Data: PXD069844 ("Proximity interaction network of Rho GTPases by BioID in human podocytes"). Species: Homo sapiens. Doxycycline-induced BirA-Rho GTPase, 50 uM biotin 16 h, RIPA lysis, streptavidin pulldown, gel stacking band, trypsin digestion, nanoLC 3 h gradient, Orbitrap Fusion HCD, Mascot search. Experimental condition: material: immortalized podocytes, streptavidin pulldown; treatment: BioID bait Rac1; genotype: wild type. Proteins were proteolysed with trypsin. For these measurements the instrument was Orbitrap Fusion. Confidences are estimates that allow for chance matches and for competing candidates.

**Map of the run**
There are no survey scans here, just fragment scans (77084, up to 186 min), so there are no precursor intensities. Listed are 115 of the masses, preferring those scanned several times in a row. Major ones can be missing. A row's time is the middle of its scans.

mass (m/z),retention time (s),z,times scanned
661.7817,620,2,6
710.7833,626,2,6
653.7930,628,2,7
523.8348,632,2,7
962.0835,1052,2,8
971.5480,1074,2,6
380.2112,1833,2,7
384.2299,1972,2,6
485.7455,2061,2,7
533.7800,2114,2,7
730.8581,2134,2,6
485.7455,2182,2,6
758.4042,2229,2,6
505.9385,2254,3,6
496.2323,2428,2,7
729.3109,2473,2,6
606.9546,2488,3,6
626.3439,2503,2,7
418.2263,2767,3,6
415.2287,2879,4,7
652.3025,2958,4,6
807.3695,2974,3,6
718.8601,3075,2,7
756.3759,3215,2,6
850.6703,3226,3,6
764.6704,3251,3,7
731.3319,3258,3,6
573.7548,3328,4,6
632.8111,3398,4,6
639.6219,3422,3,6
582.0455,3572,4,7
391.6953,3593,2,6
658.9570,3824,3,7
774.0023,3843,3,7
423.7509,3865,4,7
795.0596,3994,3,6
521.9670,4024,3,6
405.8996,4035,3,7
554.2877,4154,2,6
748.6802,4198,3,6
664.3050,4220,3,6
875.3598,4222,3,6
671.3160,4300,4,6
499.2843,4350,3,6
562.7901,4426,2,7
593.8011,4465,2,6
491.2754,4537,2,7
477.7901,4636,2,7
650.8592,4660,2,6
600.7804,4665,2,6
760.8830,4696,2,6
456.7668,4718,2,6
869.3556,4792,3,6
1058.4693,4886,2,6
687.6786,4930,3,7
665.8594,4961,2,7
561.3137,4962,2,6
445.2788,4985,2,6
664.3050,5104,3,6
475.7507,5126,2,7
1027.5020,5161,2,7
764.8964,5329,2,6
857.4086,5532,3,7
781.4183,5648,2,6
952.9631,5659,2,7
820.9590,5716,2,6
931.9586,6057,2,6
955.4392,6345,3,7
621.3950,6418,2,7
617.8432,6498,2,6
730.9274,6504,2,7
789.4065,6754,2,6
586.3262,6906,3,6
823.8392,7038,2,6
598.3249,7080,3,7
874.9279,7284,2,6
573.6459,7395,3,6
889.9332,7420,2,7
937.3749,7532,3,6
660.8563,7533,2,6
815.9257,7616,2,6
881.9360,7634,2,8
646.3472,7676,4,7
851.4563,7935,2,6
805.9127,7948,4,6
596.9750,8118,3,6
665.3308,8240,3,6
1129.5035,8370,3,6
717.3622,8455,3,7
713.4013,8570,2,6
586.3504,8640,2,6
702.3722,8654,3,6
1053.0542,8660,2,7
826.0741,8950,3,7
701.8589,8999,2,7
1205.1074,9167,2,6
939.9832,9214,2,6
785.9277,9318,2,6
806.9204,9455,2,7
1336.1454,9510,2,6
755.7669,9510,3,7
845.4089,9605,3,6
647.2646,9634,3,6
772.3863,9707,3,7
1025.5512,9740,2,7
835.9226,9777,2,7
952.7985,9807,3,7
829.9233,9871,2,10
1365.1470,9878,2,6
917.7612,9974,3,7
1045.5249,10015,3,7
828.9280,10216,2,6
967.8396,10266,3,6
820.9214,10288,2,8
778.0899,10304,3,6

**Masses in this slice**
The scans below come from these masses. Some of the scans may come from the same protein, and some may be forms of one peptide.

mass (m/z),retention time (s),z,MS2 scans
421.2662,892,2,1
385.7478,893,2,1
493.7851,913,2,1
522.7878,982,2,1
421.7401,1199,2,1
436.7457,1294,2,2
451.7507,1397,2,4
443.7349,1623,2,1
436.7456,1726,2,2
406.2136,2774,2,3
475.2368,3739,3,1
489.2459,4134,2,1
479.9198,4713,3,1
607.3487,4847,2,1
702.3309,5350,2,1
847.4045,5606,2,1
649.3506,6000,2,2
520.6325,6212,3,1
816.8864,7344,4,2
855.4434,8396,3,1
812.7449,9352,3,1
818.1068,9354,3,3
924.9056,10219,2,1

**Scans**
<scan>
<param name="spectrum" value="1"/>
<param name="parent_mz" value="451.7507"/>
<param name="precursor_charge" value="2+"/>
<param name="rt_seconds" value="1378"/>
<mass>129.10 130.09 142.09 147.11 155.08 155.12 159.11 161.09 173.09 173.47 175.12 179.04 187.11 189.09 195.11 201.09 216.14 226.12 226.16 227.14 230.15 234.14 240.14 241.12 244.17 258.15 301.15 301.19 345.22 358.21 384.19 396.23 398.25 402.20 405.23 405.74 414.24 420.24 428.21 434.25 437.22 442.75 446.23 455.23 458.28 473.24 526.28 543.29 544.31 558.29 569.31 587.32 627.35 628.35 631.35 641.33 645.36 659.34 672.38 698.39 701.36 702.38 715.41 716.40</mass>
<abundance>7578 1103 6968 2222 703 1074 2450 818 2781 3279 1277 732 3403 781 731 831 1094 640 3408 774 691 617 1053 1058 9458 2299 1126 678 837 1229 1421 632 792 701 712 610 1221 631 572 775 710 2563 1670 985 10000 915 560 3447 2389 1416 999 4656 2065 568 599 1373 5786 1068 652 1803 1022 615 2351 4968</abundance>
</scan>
Sequence: K[Carboxymethyl]ATGAATPK - favoured, 75%
From: Histone H1.4 (H1-4, P10412), if the peptide is right
Interpreted peaks:
y1 +K	147.11
y2 +P	244.17
y3 +T	345.22
y6 +GAA	544.31
y7 +T	645.36
y8 +A	716.40
b2 +K[Carboxymethyl]A	258.15
b6	558.29
b7 +T	659.34
y1-H2O	129.10
y1-NH3	130.09
y2-H2O	226.16
y2-NH3	227.14
y4-H2O	398.25
y7-H2O	627.35
y8-H2O	698.39
b2-H2O	240.14
b2-NH3	241.12
b7-H2O	641.33
a1	159.11
a2	230.15
a7	631.35
p-H2O^2	442.75
internal ATGA	301.15

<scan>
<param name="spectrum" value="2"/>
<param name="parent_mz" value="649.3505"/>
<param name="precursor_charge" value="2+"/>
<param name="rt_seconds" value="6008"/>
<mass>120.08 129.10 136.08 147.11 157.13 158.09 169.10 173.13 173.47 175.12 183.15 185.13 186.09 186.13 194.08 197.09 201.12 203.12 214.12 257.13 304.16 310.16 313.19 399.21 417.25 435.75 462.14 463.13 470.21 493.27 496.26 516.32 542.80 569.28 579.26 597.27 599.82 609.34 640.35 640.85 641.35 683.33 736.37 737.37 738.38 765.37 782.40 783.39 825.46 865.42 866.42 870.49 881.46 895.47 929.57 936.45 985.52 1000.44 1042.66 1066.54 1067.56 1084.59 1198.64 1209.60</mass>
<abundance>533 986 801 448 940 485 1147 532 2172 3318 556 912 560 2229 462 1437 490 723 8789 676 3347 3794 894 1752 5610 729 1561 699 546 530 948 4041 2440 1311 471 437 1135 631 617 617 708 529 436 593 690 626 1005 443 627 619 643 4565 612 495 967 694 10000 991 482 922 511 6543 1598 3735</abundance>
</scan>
Sequence: VNVDK[Biotin]VLER - probable, 90%
From: Vesicle-associated membrane protein 3 (VAMP3, Q15836) (or a close relative)
Interpreted peaks:
y1 +R	175.12
y2 +E	304.16
y3 +L	417.25
y4 +V	516.32
y5 +K[Biotin]	870.49
y5^2	435.75
y6 +D	985.52
y6^2	493.27
y7 +V	1084.59
y7^2	542.80
y8 +N	1198.64
y8^2	599.82
b2 +VN	214.12
b3 +V	313.19
b5 +DK[Biotin]	782.40
b6 +V	881.46
y1-NH3	158.09
y7-NH3	1067.56
b2-NH3	197.09
a2	186.13
p-H2O^2	640.35
p-NH3^2	640.85
internal DK[Biotin]	470.21
internal VDK[Biotin]	569.28
internal NVDK[Biotin]	683.33
p-NH3^2 13C	641.35

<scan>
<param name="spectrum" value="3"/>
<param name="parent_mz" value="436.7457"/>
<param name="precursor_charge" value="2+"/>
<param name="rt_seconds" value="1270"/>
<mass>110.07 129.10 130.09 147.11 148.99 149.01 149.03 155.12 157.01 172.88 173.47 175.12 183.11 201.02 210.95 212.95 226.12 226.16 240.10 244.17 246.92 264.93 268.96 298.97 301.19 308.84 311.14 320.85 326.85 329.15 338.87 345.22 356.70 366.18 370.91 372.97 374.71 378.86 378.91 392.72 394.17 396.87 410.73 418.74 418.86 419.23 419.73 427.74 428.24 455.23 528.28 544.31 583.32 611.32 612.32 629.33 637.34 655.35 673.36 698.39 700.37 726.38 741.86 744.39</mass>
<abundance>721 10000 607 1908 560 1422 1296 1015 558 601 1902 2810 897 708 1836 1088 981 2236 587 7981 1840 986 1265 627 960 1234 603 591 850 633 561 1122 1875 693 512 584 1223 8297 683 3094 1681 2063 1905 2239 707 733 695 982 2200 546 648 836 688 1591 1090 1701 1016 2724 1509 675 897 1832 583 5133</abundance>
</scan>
Sequence: KAT[Formyl]GAATPK - probable, 85%
From: Histone H1.4 (H1-4, P10412)
Interpreted peaks:
y1 +K	147.11
y2 +P	244.17
y3 +T	345.22
y6 +GAA	544.31
y7 +T[Formyl]	673.36
y8 +A	744.39
b6	528.28
b7 +T	629.33
b8 +P	726.38
y1-H2O	129.10
y1-NH3	130.09
y2-H2O	226.16
y7-H2O	655.35
b2-NH3	183.11
b7-H2O	611.32
a3	301.19
a8	698.39
p-H2O^2	427.74
p-NH3^2	428.24
internal AT[Formyl]GA	329.15

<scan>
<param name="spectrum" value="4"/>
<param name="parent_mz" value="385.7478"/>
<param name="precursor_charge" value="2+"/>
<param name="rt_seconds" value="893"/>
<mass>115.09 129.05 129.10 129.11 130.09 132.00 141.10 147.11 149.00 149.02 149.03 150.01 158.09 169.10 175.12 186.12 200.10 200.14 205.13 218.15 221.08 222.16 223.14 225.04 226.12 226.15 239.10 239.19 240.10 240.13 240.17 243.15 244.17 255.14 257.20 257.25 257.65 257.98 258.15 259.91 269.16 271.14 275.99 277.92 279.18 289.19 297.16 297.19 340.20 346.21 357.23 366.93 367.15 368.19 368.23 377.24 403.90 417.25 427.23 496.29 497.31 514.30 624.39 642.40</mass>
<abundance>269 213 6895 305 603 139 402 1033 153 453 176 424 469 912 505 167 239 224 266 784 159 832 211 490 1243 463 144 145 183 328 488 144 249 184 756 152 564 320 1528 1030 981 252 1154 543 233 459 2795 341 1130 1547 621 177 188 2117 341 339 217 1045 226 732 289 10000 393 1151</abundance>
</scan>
Sequence: KKPAGAAK - secure, 99%
From: Histone H1.4 (H1-4, P10412)
Interpreted peaks:
y1 +K	147.11
y2 +A	218.15
y3 +A	289.19
y4 +G	346.21
y5 +A	417.25
y6 +P	514.30
y6^2	257.65
y7 +K	642.40
b2 +KK	257.20
b7	624.39
y1-H2O	129.10
y1-NH3	130.09
y2-H2O	200.14
b2-H2O	239.19
b2-NH3	240.17
p-NH3^2	377.24
internal AGA	200.10
internal PAG	226.12
internal AGAA	271.14
internal PAGA	297.16
internal KPA	297.19
internal PAGAA	368.19

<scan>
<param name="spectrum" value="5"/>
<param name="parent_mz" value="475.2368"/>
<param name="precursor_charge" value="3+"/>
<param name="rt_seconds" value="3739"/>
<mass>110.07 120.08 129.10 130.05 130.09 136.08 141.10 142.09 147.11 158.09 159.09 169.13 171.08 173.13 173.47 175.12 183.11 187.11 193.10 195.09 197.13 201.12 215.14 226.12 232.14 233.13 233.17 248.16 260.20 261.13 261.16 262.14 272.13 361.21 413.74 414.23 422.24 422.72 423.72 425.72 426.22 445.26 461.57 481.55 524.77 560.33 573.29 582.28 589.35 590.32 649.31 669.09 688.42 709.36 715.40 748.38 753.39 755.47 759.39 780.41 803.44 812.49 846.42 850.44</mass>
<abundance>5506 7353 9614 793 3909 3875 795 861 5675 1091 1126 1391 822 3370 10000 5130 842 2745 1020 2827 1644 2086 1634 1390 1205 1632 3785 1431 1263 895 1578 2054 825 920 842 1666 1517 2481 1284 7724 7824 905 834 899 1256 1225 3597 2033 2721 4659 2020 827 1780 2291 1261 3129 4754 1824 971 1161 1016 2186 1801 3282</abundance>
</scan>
Sequence: FIDTTSK[Carboxymethyl]FGHGR - favoured, 75%
From: Large ribosomal subunit protein uL3 (RPL3, P39023) (or a close relative), if the peptide is right
Interpreted peaks:
y1 +R	175.12
y2 +G	232.14
y4 +GH	426.22
y5 +F	573.29
y6 +K[Carboxymethyl]	759.39
y7 +S	846.42
y7^2	423.72
y9^2 +TT	524.77
y10^2 +D	582.28
b2 +FI	261.16
y1-NH3	158.09
a2	233.17
immonium H	110.07
immonium F	120.08

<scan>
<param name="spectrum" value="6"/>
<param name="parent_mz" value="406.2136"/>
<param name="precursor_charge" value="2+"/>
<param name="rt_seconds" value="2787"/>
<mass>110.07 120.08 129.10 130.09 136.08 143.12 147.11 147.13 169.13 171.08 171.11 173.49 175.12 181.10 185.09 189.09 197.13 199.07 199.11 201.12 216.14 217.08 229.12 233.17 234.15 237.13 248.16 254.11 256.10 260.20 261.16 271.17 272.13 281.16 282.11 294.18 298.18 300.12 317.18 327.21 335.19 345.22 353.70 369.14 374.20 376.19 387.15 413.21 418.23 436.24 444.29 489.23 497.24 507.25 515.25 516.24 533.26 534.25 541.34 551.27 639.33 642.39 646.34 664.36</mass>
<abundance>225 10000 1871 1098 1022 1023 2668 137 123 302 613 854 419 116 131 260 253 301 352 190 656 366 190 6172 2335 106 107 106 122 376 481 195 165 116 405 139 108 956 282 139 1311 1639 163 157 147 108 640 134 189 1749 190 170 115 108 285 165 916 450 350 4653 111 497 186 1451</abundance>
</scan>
Sequence: FIDTTSK - secure, 99%
From: Large ribosomal subunit protein uL3 (RPL3, P39023) (or a close relative)
Interpreted peaks:
y1 +K	147.11
y2 +S	234.15
y3 +T	335.19
y4 +T	436.24
y5 +D	551.27
y6 +I	664.36
b2 +FI	261.16
b3 +D	376.19
y1-H2O	129.10
y1-NH3	130.09
y2-H2O	216.14
y3-H2O	317.18
y4-H2O	418.23
y5-H2O	533.26
y6-H2O	646.34
a2	233.17
internal TS-H2O	171.08
internal TS	189.09
internal DT-H2O	199.07
internal ID-CO	201.12
internal DT	217.08
internal ID	229.12
immonium F	120.08

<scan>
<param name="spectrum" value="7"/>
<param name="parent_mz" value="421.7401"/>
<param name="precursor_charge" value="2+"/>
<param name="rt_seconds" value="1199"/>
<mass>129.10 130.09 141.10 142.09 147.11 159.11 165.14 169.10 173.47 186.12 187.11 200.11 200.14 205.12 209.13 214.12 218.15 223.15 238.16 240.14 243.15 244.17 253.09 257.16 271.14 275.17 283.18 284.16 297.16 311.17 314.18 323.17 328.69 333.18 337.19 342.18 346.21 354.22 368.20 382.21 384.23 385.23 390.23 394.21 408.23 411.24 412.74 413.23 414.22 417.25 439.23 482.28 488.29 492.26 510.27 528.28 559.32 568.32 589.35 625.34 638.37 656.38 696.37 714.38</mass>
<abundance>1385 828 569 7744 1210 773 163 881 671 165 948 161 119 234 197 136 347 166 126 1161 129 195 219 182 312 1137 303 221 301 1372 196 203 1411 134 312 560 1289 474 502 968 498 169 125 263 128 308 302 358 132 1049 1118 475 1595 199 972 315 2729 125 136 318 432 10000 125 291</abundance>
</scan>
Sequence: K[Carboxymethyl]PAAAAGAK - favoured, 75%
From: Histone H1.4 (H1-4, P10412), if the peptide is right
Interpreted peaks:
y1 +K	147.11
y2 +A	218.15
y3 +G	275.17
y4 +A	346.21
y5 +A	417.25
y5^2	209.13
y6 +A	488.29
y7 +A	559.32
y8 +P	656.38
y8^2	328.69
b2 +K[Carboxymethyl]P	284.16
b6	568.32
b7 +G	625.34
b8 +A	696.37
y1-H2O	129.10
y1-NH3	130.09
y2-H2O	200.14
y3-H2O	257.16
b3-H2O	337.19
b4-H2O	408.23
b5-H2O^2	240.14
a1	159.11
p-H2O^2	412.74
p-NH3^2	413.23
internal PA-CO	141.10
internal PA	169.10
internal AAA	214.12
internal AAAG	271.14
internal PAAA	311.17
internal PAAAA	382.21
internal PAAAAG	439.23

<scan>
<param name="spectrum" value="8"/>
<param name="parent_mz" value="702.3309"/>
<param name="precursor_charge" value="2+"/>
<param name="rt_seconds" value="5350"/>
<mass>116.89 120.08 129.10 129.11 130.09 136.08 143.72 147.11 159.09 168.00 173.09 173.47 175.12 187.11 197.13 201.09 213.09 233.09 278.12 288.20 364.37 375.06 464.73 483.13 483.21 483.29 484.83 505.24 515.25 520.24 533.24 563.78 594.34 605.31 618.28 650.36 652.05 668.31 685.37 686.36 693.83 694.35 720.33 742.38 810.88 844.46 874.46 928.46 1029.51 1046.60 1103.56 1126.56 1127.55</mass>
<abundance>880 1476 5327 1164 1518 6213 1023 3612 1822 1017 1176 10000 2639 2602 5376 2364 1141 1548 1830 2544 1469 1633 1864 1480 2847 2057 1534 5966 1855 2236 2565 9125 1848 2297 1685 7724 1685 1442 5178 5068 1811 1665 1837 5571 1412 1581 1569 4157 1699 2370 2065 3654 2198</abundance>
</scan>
Sequence: YNPTWHC[Carboxymethyl]IVGR - secure, 99%
From: Dynein light chain 1, cytoplasmic (DYNLL1, P63167) (or a close relative)
Interpreted peaks:
y1 +R	175.12
y5	605.31
y6 +H	742.38
y7 +W	928.46
y7^2	464.73
y8 +T	1029.51
y8^2	515.25
y9 +P	1126.56
y9^2	563.78
b2 +YN	278.12
p-NH3^2	693.83
immonium Y	136.08
immonium W	159.09

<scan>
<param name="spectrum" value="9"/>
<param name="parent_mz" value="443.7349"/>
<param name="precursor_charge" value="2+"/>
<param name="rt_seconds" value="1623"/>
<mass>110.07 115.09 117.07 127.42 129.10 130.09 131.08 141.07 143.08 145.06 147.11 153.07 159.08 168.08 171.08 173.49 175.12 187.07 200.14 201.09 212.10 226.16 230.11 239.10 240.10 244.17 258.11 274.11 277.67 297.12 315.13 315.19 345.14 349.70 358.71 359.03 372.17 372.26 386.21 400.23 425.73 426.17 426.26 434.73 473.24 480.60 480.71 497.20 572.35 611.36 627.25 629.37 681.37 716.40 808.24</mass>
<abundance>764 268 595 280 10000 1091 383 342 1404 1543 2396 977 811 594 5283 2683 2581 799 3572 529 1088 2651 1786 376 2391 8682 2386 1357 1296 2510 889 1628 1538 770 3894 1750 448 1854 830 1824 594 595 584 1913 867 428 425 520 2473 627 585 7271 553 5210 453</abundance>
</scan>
Sequence: [Formyl]-AASGEAKPK - probable, 90%
From: Histone H1.4 (H1-4, P10412) (or a close relative)
Interpreted peaks:
y1 +K	147.11
y2 +P	244.17
y3 +K	372.26
y5 +EA	572.35
y6 +G	629.37
y6^2	315.19
y7 +S	716.40
y7^2	358.71
b2 +[Formyl]-AA	171.08
b3 +S	258.11
b4 +G	315.13
y1-H2O	129.10
y1-NH3	130.09
y2-H2O	226.16
y5-H2O^2	277.67
y6-H2O	611.36
y7-H2O^2	349.70
b2-H2O	153.07
b3-H2O	240.10
b4-H2O	297.12
b5-H2O	426.17
b6-H2O	497.20
a2	143.08
a3	230.11
p-H2O^2	434.73
internal SG-CO	117.07
internal AS-CO	131.08
internal AS-H2O	141.07
internal SG	145.06
internal AS	159.08
internal GE	187.07
internal AK	200.14
internal EA	201.09
internal SGE	274.11
internal ASGE	345.14
internal GEAK	386.21

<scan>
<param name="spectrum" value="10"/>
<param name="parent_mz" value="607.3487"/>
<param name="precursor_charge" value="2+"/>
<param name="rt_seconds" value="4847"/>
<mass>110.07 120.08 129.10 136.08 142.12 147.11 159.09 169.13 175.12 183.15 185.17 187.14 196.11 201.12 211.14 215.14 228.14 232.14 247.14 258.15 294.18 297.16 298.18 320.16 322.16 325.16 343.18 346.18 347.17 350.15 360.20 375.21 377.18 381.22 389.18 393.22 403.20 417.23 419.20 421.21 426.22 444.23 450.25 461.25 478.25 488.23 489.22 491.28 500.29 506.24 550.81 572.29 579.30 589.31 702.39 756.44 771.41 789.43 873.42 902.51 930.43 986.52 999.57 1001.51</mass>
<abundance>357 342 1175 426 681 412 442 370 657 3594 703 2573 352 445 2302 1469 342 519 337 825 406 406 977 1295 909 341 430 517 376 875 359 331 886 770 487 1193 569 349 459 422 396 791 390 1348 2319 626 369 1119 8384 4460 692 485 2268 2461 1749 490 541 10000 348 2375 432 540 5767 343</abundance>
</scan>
Sequence: no reliable match

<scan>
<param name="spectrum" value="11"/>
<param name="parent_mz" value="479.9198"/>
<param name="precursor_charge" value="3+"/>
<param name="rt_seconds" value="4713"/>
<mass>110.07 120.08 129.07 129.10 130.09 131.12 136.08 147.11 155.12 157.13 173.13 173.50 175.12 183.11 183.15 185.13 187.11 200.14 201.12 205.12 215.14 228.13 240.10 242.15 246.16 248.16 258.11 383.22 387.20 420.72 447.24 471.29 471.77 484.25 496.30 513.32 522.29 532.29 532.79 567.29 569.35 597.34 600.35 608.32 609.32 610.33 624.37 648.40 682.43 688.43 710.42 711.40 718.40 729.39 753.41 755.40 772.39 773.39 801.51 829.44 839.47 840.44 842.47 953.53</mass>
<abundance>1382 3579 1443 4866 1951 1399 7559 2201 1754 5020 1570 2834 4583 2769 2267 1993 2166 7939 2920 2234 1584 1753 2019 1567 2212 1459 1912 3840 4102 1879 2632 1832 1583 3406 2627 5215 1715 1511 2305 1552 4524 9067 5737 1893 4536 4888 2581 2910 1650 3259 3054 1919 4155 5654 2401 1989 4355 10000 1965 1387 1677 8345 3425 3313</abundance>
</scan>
Sequence: NLEQISEQIHAR - secure, 99%
From: SH3 domain-binding protein 5-like (SH3BP5L, Q7L8J4)
Interpreted peaks:
y1 +R	175.12
y2 +A	246.16
y3 +H	383.22
y4 +I	496.30
y5 +Q	624.37
y6 +E	753.41
y7 +S	840.44
y7^2	420.72
y8 +I	953.53
b2 +NL	228.13
y9-H2O^2	532.29
y9-NH3^2	532.79
a2	200.14
immonium H	110.07

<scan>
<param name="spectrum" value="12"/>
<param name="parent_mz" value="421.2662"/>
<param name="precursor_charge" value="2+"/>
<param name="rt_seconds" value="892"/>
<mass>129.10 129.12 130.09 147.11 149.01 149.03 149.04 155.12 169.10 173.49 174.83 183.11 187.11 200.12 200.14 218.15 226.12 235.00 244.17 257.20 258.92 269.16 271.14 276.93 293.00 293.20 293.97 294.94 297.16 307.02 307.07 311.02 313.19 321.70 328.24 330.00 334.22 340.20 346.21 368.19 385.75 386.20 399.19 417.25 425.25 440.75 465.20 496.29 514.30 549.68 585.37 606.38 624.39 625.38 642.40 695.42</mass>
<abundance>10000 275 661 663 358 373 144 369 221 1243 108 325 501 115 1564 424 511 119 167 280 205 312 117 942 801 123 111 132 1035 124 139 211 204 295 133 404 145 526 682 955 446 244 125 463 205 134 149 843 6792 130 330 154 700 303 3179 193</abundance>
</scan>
Relative to scan 4, this peptide measures about 71.04 Da heavier. The peaks in common include scan 4's y1, y2, y4, y5, y6 and y7. Shifted by that mass: scan 4's b2 to 328.24 (b3 here), b7 to 695.42 (b8 here).
Sequence: AKKPAGAAK - secure, 99%
From: Histone H1.4 (H1-4, P10412)
Interpreted peaks:
y1 +K	147.11
y2 +A	218.15
y4 +GA	346.21
y5 +A	417.25
y6 +P	514.30
y7 +K	642.40
y7^2	321.70
y8^2 +K	385.75
b2 +AK	200.14
b3 +K	328.24
b7	624.39
b8 +A	695.42
y1-H2O	129.10
y1-NH3	130.09
y7-NH3^2	313.19
b2-NH3	183.11
b7-H2O	606.38
internal PA	169.10
internal PAG	226.12
internal KK	257.20
internal AGAA	271.14
internal PAGA	297.16
internal PAGAA	368.19

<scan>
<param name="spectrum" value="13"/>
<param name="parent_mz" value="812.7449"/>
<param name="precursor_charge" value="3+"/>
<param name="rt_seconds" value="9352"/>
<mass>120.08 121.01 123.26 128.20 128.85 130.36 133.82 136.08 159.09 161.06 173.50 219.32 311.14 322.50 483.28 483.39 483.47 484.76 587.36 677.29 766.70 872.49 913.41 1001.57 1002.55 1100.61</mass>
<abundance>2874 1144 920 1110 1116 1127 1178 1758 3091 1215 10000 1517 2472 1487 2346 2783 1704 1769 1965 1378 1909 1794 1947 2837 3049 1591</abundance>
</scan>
Sequence: YFLQANDQQDLVEWVNVLNK - uncertain, 60%
From: Pleckstrin homology domain-containing family A member 1 (PLEKHA1, Q9HB21), if the peptide is right
Interpreted peaks:
y5	587.36
y7 +WV	872.49
y9 +VE	1100.61
b2 +YF	311.14
immonium F	120.08
immonium Y	136.08
immonium W	159.09

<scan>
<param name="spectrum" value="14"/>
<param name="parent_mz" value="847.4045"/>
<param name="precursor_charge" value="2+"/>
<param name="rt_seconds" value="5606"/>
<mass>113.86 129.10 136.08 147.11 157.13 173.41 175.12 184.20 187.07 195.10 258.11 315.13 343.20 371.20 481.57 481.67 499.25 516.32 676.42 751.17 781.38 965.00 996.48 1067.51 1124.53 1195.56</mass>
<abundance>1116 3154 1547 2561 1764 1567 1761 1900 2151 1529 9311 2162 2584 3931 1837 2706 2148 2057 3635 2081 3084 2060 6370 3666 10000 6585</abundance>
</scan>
Sequence: ADALQAGASQFETS[Formyl]AAK - favoured, 65%; ADALQAGASQFET[Formyl]SAAK - outside chance, 20%
The doubt is over which residue is modified.
From: Vesicle-associated membrane protein 3 (VAMP3, Q15836) (or a close relative)
Interpreted peaks (first sequence):
y1 +K	147.11
y7	781.38
y9 +SQ	996.48
y10 +A	1067.51
y11 +G	1124.53
y12 +A	1195.56
b2 +AD	187.07
b3 +A	258.11
b4 +L	371.20
b5 +Q	499.25
y1-H2O	129.10
a4	343.20

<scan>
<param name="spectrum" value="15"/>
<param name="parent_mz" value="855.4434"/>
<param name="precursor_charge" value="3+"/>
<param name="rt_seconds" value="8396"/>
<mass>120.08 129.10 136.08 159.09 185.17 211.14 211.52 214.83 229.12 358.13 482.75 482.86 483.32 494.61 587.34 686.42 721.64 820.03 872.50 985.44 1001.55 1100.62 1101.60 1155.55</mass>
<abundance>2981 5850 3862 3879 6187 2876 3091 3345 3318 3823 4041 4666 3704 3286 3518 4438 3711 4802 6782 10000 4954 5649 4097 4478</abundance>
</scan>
Sequence: KYFLQANDQQDLVEWVNVLNK - uncertain, 60%
From: Pleckstrin homology domain-containing family A member 1 (PLEKHA1, Q9HB21), if the peptide is right
Interpreted peaks:
y6	686.42
y7 +W	872.50
y8 +E	1001.55
y9 +V	1100.62
y1-H2O	129.10
internal NDQ	358.13
immonium F	120.08
immonium Y	136.08
immonium W	159.09

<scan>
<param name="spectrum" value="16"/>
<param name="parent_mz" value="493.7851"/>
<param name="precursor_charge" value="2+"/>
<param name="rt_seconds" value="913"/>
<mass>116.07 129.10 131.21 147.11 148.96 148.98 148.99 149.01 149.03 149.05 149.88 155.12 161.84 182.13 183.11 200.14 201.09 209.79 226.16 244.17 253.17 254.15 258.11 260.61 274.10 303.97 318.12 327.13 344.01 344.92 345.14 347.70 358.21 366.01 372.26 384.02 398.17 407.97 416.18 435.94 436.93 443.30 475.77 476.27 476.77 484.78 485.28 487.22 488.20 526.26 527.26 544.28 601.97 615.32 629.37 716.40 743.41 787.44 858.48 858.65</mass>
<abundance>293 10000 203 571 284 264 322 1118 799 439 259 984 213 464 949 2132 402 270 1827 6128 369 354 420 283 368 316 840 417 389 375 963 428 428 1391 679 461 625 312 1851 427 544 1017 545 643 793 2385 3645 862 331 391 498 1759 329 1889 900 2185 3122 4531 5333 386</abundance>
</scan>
Relative to scan 9, this peptide measures about 100.10 Da heavier. Shared peaks include that scan's y1, y2, y3, y6 and y7. Moved by the same mass: scan 9's b3 to 358.21 (b4 here).
Sequence: KAASGEAKPK - secure, 99%
From: Histone H1.4 (H1-4, P10412) (or a close relative)
Interpreted peaks:
y1 +K	147.11
y2 +P	244.17
y3 +K	372.26
y4 +A	443.30
y6 +GE	629.37
y7 +S	716.40
y8 +A	787.44
y9 +A	858.48
b2 +KA	200.14
b4 +AS	358.21
b6 +GE	544.28
b7 +A	615.32
b8 +K	743.41
y1-H2O	129.10
y2-H2O	226.16
b2-H2O	182.13
b2-NH3	183.11
b3-H2O	253.17
b3-NH3	254.15
b6-H2O	526.26
p-H2O^2	484.78
p-NH3^2	485.28
internal EA	201.09
internal GEA	258.11
internal SGE	274.10
internal ASGE	345.14

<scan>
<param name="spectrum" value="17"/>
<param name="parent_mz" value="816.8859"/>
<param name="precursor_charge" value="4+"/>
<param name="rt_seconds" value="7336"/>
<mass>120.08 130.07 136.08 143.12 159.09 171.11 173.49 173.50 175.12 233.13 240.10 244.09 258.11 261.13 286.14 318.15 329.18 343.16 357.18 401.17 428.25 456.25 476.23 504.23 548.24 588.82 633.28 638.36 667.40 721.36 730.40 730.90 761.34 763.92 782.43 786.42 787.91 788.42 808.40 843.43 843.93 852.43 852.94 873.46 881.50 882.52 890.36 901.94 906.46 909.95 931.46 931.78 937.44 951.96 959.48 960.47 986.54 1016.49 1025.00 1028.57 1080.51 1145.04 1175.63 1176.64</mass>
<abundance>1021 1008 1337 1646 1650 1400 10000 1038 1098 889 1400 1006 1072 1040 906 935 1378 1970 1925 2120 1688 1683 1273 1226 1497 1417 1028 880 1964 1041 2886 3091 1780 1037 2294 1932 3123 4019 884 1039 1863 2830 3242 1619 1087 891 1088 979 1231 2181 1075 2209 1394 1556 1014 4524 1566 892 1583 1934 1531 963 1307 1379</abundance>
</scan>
Sequence: VAGDLPYGWEQETDEN[Deamidated]GQVFFVDHINKR - probable, 95%
From: WW domain-containing oxidoreductase (WWOX, Q9NZC7)
Interpreted peaks:
y1 +R	175.12
y5	667.40
y6 +D	782.43
y7 +V	881.50
y8 +F	1028.57
y9 +F	1175.63
y12^2 +GQV	730.40
y13^2 +N[Deamidated]	787.91
y14^2 +E	852.43
y15^2 +D	909.95
y16^2 +T	960.47
y17^2 +E	1025.00
b2 +VA	171.11
b4 +GD	343.16
b5 +L	456.25
b9	959.48
y14-H2O^2	843.43
y14-NH3^2	843.93
y16-NH3^2	951.96
y17-NH3^2	1016.49
y18-NH3^2	1080.51
y19-NH3^2	1145.04
a2	143.12
a5	428.25
internal PY-CO	233.13
internal EQ-H2O	240.10
internal AGD	244.09
internal EQ	258.11
internal PY	261.13
internal GDL	286.14
internal PYG	318.15
internal AGDL	357.18
internal PYGW	504.23
immonium F	120.08
immonium Y	136.08
immonium W	159.09
y12^2 13C	730.90
y13^2 13C	788.42
y14^2 13C	852.94
y9 13C	1176.64

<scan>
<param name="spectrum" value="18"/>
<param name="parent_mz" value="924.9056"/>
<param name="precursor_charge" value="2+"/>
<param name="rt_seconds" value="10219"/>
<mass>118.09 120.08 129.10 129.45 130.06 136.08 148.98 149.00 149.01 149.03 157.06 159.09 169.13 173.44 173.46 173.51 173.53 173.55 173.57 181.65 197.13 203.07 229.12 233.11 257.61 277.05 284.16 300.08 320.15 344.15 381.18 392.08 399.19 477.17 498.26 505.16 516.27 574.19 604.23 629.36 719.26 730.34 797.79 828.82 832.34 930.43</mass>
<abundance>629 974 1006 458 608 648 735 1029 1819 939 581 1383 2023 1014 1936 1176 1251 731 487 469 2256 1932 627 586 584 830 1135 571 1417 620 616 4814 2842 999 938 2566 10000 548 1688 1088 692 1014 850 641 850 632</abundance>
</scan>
Sequence: DC[Carboxymethyl]DLVDLDDASLPVSDV - secure, 99%
From: Pleckstrin homology domain-containing family A member 1 (PLEKHA1, Q9HB21)
Interpreted peaks:
y1 +V	118.09
y2 +D	233.11
y3 +S	320.15
y5 +PV	516.27
y6 +L	629.36
b2 +DC[Carboxymethyl]	277.05
b3 +D	392.08
b4 +L	505.16
b5 +V	604.23
b6 +D	719.26
b7 +L	832.34
y5-H2O	498.26
a4	477.17
internal PV-CO	169.13
internal PV	197.13
internal SD	203.07
internal DL	229.12
internal PVS	284.16
internal DLD	344.15
internal PVSD	399.19

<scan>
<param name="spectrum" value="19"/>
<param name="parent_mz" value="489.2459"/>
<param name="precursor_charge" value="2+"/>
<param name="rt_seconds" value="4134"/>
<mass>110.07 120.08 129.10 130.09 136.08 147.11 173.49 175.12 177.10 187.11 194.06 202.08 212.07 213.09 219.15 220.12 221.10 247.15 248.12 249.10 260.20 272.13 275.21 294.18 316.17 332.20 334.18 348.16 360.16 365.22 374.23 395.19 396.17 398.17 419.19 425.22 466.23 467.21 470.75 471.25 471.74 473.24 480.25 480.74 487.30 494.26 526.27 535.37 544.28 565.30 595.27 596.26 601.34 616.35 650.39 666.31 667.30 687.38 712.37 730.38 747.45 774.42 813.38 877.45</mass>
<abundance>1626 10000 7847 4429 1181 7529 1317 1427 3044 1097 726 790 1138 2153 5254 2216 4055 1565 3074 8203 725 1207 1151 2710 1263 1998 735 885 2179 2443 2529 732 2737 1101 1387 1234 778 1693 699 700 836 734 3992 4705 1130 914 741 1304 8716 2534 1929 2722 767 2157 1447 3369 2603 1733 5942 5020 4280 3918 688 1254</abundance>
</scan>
Sequence: QHFAEAFK - secure, 99%
From: WW domain-containing oxidoreductase (WWOX, Q9NZC7)
Interpreted peaks:
y1 +K	147.11
y2 +F	294.18
y3 +A	365.22
y4 +E	494.26
y5 +A	565.30
y6 +F	712.37
y7^2 +H	425.22
y1-H2O	129.10
y1-NH3	130.09
b2-H2O	248.12
b2-NH3	249.10
b3-H2O	395.19
b3-NH3	396.17
b4-H2O	466.23
b4-NH3	467.21
b5-H2O	595.27
b5-NH3	596.26
b6-H2O	666.31
b7-H2O	813.38
p-H2O^2	480.25
internal AEA	272.13
internal FAE	348.16
internal FAEA	419.19
immonium H	110.07
immonium F	120.08
p-H2O^2 13C	480.74

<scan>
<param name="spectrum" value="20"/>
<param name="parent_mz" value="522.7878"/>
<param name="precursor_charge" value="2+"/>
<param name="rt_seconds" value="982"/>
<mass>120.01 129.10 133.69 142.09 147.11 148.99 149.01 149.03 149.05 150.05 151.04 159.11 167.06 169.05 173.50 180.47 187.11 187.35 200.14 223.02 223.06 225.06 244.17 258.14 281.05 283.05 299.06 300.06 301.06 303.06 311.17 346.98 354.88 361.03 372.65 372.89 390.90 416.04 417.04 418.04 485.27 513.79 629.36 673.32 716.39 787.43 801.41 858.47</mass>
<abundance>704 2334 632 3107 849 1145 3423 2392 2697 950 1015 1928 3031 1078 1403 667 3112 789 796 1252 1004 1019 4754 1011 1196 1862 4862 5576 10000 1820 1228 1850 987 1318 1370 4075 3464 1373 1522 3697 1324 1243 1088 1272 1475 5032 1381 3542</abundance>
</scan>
Compared with scan 16, this peptide measures about 58.01 Da heavier. Recurring here: that scan's y1, y2, y6, y8 and y9. Shifted by that mass: scan 16's b2 to 258.14, b7 to 673.32, b8 to 801.41.
Sequence: K[Carboxymethyl]AASGEAKPK - favoured, 75%
From: Histone H1.4 (H1-4, P10412) (or a close relative), if the peptide is right
Interpreted peaks:
y1 +K	147.11
y2 +P	244.17
y6	629.36
y8 +AS	787.43
y9 +A	858.47
b2 +K[Carboxymethyl]A	258.14
b7	673.32
b8 +K	801.41
y1-H2O	129.10
b3-H2O	311.17
a1	159.11
p-H2O^2	513.79

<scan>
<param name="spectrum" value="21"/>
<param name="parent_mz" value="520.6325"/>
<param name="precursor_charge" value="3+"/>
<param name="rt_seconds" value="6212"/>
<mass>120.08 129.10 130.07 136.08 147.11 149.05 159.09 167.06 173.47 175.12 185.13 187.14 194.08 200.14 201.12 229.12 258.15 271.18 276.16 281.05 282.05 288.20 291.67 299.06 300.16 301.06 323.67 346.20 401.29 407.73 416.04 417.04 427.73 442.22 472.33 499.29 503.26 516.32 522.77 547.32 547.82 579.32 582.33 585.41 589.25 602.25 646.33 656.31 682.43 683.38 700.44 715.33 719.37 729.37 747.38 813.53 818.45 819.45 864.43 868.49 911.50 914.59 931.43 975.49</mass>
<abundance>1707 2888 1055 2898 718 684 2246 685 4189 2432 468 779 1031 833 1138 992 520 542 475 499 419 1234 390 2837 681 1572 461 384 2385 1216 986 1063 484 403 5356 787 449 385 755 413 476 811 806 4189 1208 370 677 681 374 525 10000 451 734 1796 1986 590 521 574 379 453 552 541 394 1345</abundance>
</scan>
Sequence: AKVEAM[Oxidation]TLDLALLR - secure, 99%
From: WW domain-containing oxidoreductase (WWOX, Q9NZC7)
Interpreted peaks:
y1 +R	175.12
y2 +L	288.20
y3 +L	401.29
y4 +A	472.33
y5 +L	585.41
y6 +D	700.44
y7 +L	813.53
y8 +T	914.59
b2 +AK	200.14
b5 +VEA	499.29
b6 +M[Oxidation]	646.33
b6^2	323.67
b7 +T	747.38
b9 +LD	975.49
y2-NH3	271.18
y6-H2O	682.43
b6-CH4SO	582.33
b7-CH4SO	683.38
b7-H2O	729.37
b9-CH4SO	911.50
internal LA	185.13
internal VE-CO	201.12
internal VE	229.12
internal VEA	300.16

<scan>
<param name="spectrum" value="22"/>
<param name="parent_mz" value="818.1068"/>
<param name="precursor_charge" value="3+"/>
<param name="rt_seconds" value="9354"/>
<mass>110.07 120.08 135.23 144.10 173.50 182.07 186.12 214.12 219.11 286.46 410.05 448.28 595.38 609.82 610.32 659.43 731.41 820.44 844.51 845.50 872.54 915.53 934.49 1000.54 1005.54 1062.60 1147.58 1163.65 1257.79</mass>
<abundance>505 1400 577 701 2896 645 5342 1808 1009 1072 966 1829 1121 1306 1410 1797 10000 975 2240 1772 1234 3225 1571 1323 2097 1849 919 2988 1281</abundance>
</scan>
Sequence: NVPLHVLVC[Carboxymethyl]NAATFALPWSLTK - probable, 90%
From: WW domain-containing oxidoreductase (WWOX, Q9NZC7)
Interpreted peaks:
y4	448.28
y6 +PW	731.41
y7 +L	844.51
y8 +A	915.53
y9 +F	1062.60
y10 +T	1163.65
b2 +NV	214.12
b8	872.54
b10 +C[Carboxymethyl]N	1147.58
b11^2 +A	609.82
a2	186.12
internal FA	219.11
internal PLHVLV	659.43
immonium H	110.07
immonium F	120.08
b11^2 13C	610.32

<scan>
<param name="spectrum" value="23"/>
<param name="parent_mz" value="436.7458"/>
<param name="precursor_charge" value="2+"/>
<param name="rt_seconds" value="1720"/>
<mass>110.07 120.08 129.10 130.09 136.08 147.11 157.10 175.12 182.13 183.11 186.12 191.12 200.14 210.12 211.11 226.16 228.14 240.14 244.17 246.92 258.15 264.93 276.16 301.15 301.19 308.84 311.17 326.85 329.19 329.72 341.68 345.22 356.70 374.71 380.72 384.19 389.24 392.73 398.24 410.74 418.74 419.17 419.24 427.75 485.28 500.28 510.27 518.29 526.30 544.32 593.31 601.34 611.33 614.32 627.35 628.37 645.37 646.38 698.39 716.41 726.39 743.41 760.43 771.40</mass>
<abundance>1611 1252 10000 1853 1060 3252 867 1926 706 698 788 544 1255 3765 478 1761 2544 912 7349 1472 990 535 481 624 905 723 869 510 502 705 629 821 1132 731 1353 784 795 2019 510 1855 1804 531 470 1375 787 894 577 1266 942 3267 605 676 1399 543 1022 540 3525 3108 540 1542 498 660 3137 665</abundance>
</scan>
Same precursor as scan 3, but 8 min later. A modification may sit on another residue here, which would move the fragments between the two sites. The peaks in common include that scan's b8, y1, y2, y3 and y6.
Sequence: [Formyl]-KATGAATPK - probable, 90%
From: Histone H1.4 (H1-4, P10412)
Interpreted peaks:
y1 +K	147.11
y2 +P	244.17
y3 +T	345.22
y6 +GAA	544.32
y7 +T	645.37
y8 +A	716.41
b1 +[Formyl]-K	157.10
b2 +A	228.14
b3 +T	329.19
b8	726.39
y1-NH3	130.09
y2-H2O	226.16
y4-H2O	398.24
y6-H2O	526.30
y7-H2O	627.35
y8-H2O	698.39
b2-H2O	210.12
b2-NH3	211.11
b3-H2O	311.17
b6-H2O	510.27
b7-H2O	611.33
a1	129.10
a2	200.14
a3	301.19
p-H2O^2	427.75
internal ATGA	301.15

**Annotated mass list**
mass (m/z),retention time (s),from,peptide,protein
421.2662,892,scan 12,AKKPAGAAK,H1-4
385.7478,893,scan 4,KKPAGAAK,H1-4
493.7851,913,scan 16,KAASGEAKPK,H1-4 (or a close relative)
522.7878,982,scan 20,K[Carboxymethyl]AASGEAKPK (uncertain),"H1-4 (or a close relative), if the peptide is right"
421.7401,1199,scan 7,K[Carboxymethyl]PAAAAGAK (uncertain),"H1-4, if the peptide is right"
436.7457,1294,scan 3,KAT[Formyl]GAATPK,H1-4
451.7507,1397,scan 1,K[Carboxymethyl]ATGAATPK (uncertain),"H1-4, if the peptide is right"
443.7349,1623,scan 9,[Formyl]-AASGEAKPK,H1-4 (or a close relative)
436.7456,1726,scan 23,[Formyl]-KATGAATPK,H1-4
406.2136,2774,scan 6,FIDTTSK,RPL3 (or a close relative)
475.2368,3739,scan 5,FIDTTSK[Carboxymethyl]FGHGR (uncertain),"RPL3 (or a close relative), if the peptide is right"
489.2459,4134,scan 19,QHFAEAFK,WWOX
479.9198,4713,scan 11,NLEQISEQIHAR,SH3BP5L
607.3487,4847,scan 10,unassigned,-
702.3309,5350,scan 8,YNPTWHC[Carboxymethyl]IVGR,DYNLL1 (or a close relative)
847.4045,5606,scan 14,ADALQAGASQFETS[Formyl]AAK (site uncertain),VAMP3 (or a close relative)
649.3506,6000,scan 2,VNVDK[Biotin]VLER,VAMP3 (or a close relative)
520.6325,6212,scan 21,AKVEAM[Oxidation]TLDLALLR,WWOX
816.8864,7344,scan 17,VAGDLPYGWEQETDEN[Deamidated]GQVFFVDHINKR,WWOX
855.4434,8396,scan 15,KYFLQANDQQDLVEWVNVLNK (uncertain),"PLEKHA1, if the peptide is right"
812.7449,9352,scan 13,YFLQANDQQDLVEWVNVLNK (uncertain),"PLEKHA1, if the peptide is right"
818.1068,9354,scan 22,NVPLHVLVC[Carboxymethyl]NAATFALPWSLTK,WWOX
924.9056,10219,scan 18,DC[Carboxymethyl]DLVDLDDASLPVSDV,PLEKHA1

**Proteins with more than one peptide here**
- Scans 2 and 14: 2 peptides of Vesicle-associated membrane protein 3 (VAMP3, Q15836). These scans cover residues 31-39 and 50-66 of its 100 residues. Each could also come from a close relative.
- Scans 3, 4, 9, 12, 16 and 23: 5 peptides of Histone H1.4 (H1-4, P10412). These scans cover residues 110-119, 128-136 and 140-148 of its 219 residues. 2 of the peptides could also come from a close relative. Scans 1, 7 and 20 may belong here too.
- Scans 17, 19, 21 and 22: 4 peptides of WW domain-containing oxidoreductase (WWOX, Q9NZC7). These scans cover residues 55-82, 175-188, 191-198 and 201-222 of its 414 residues.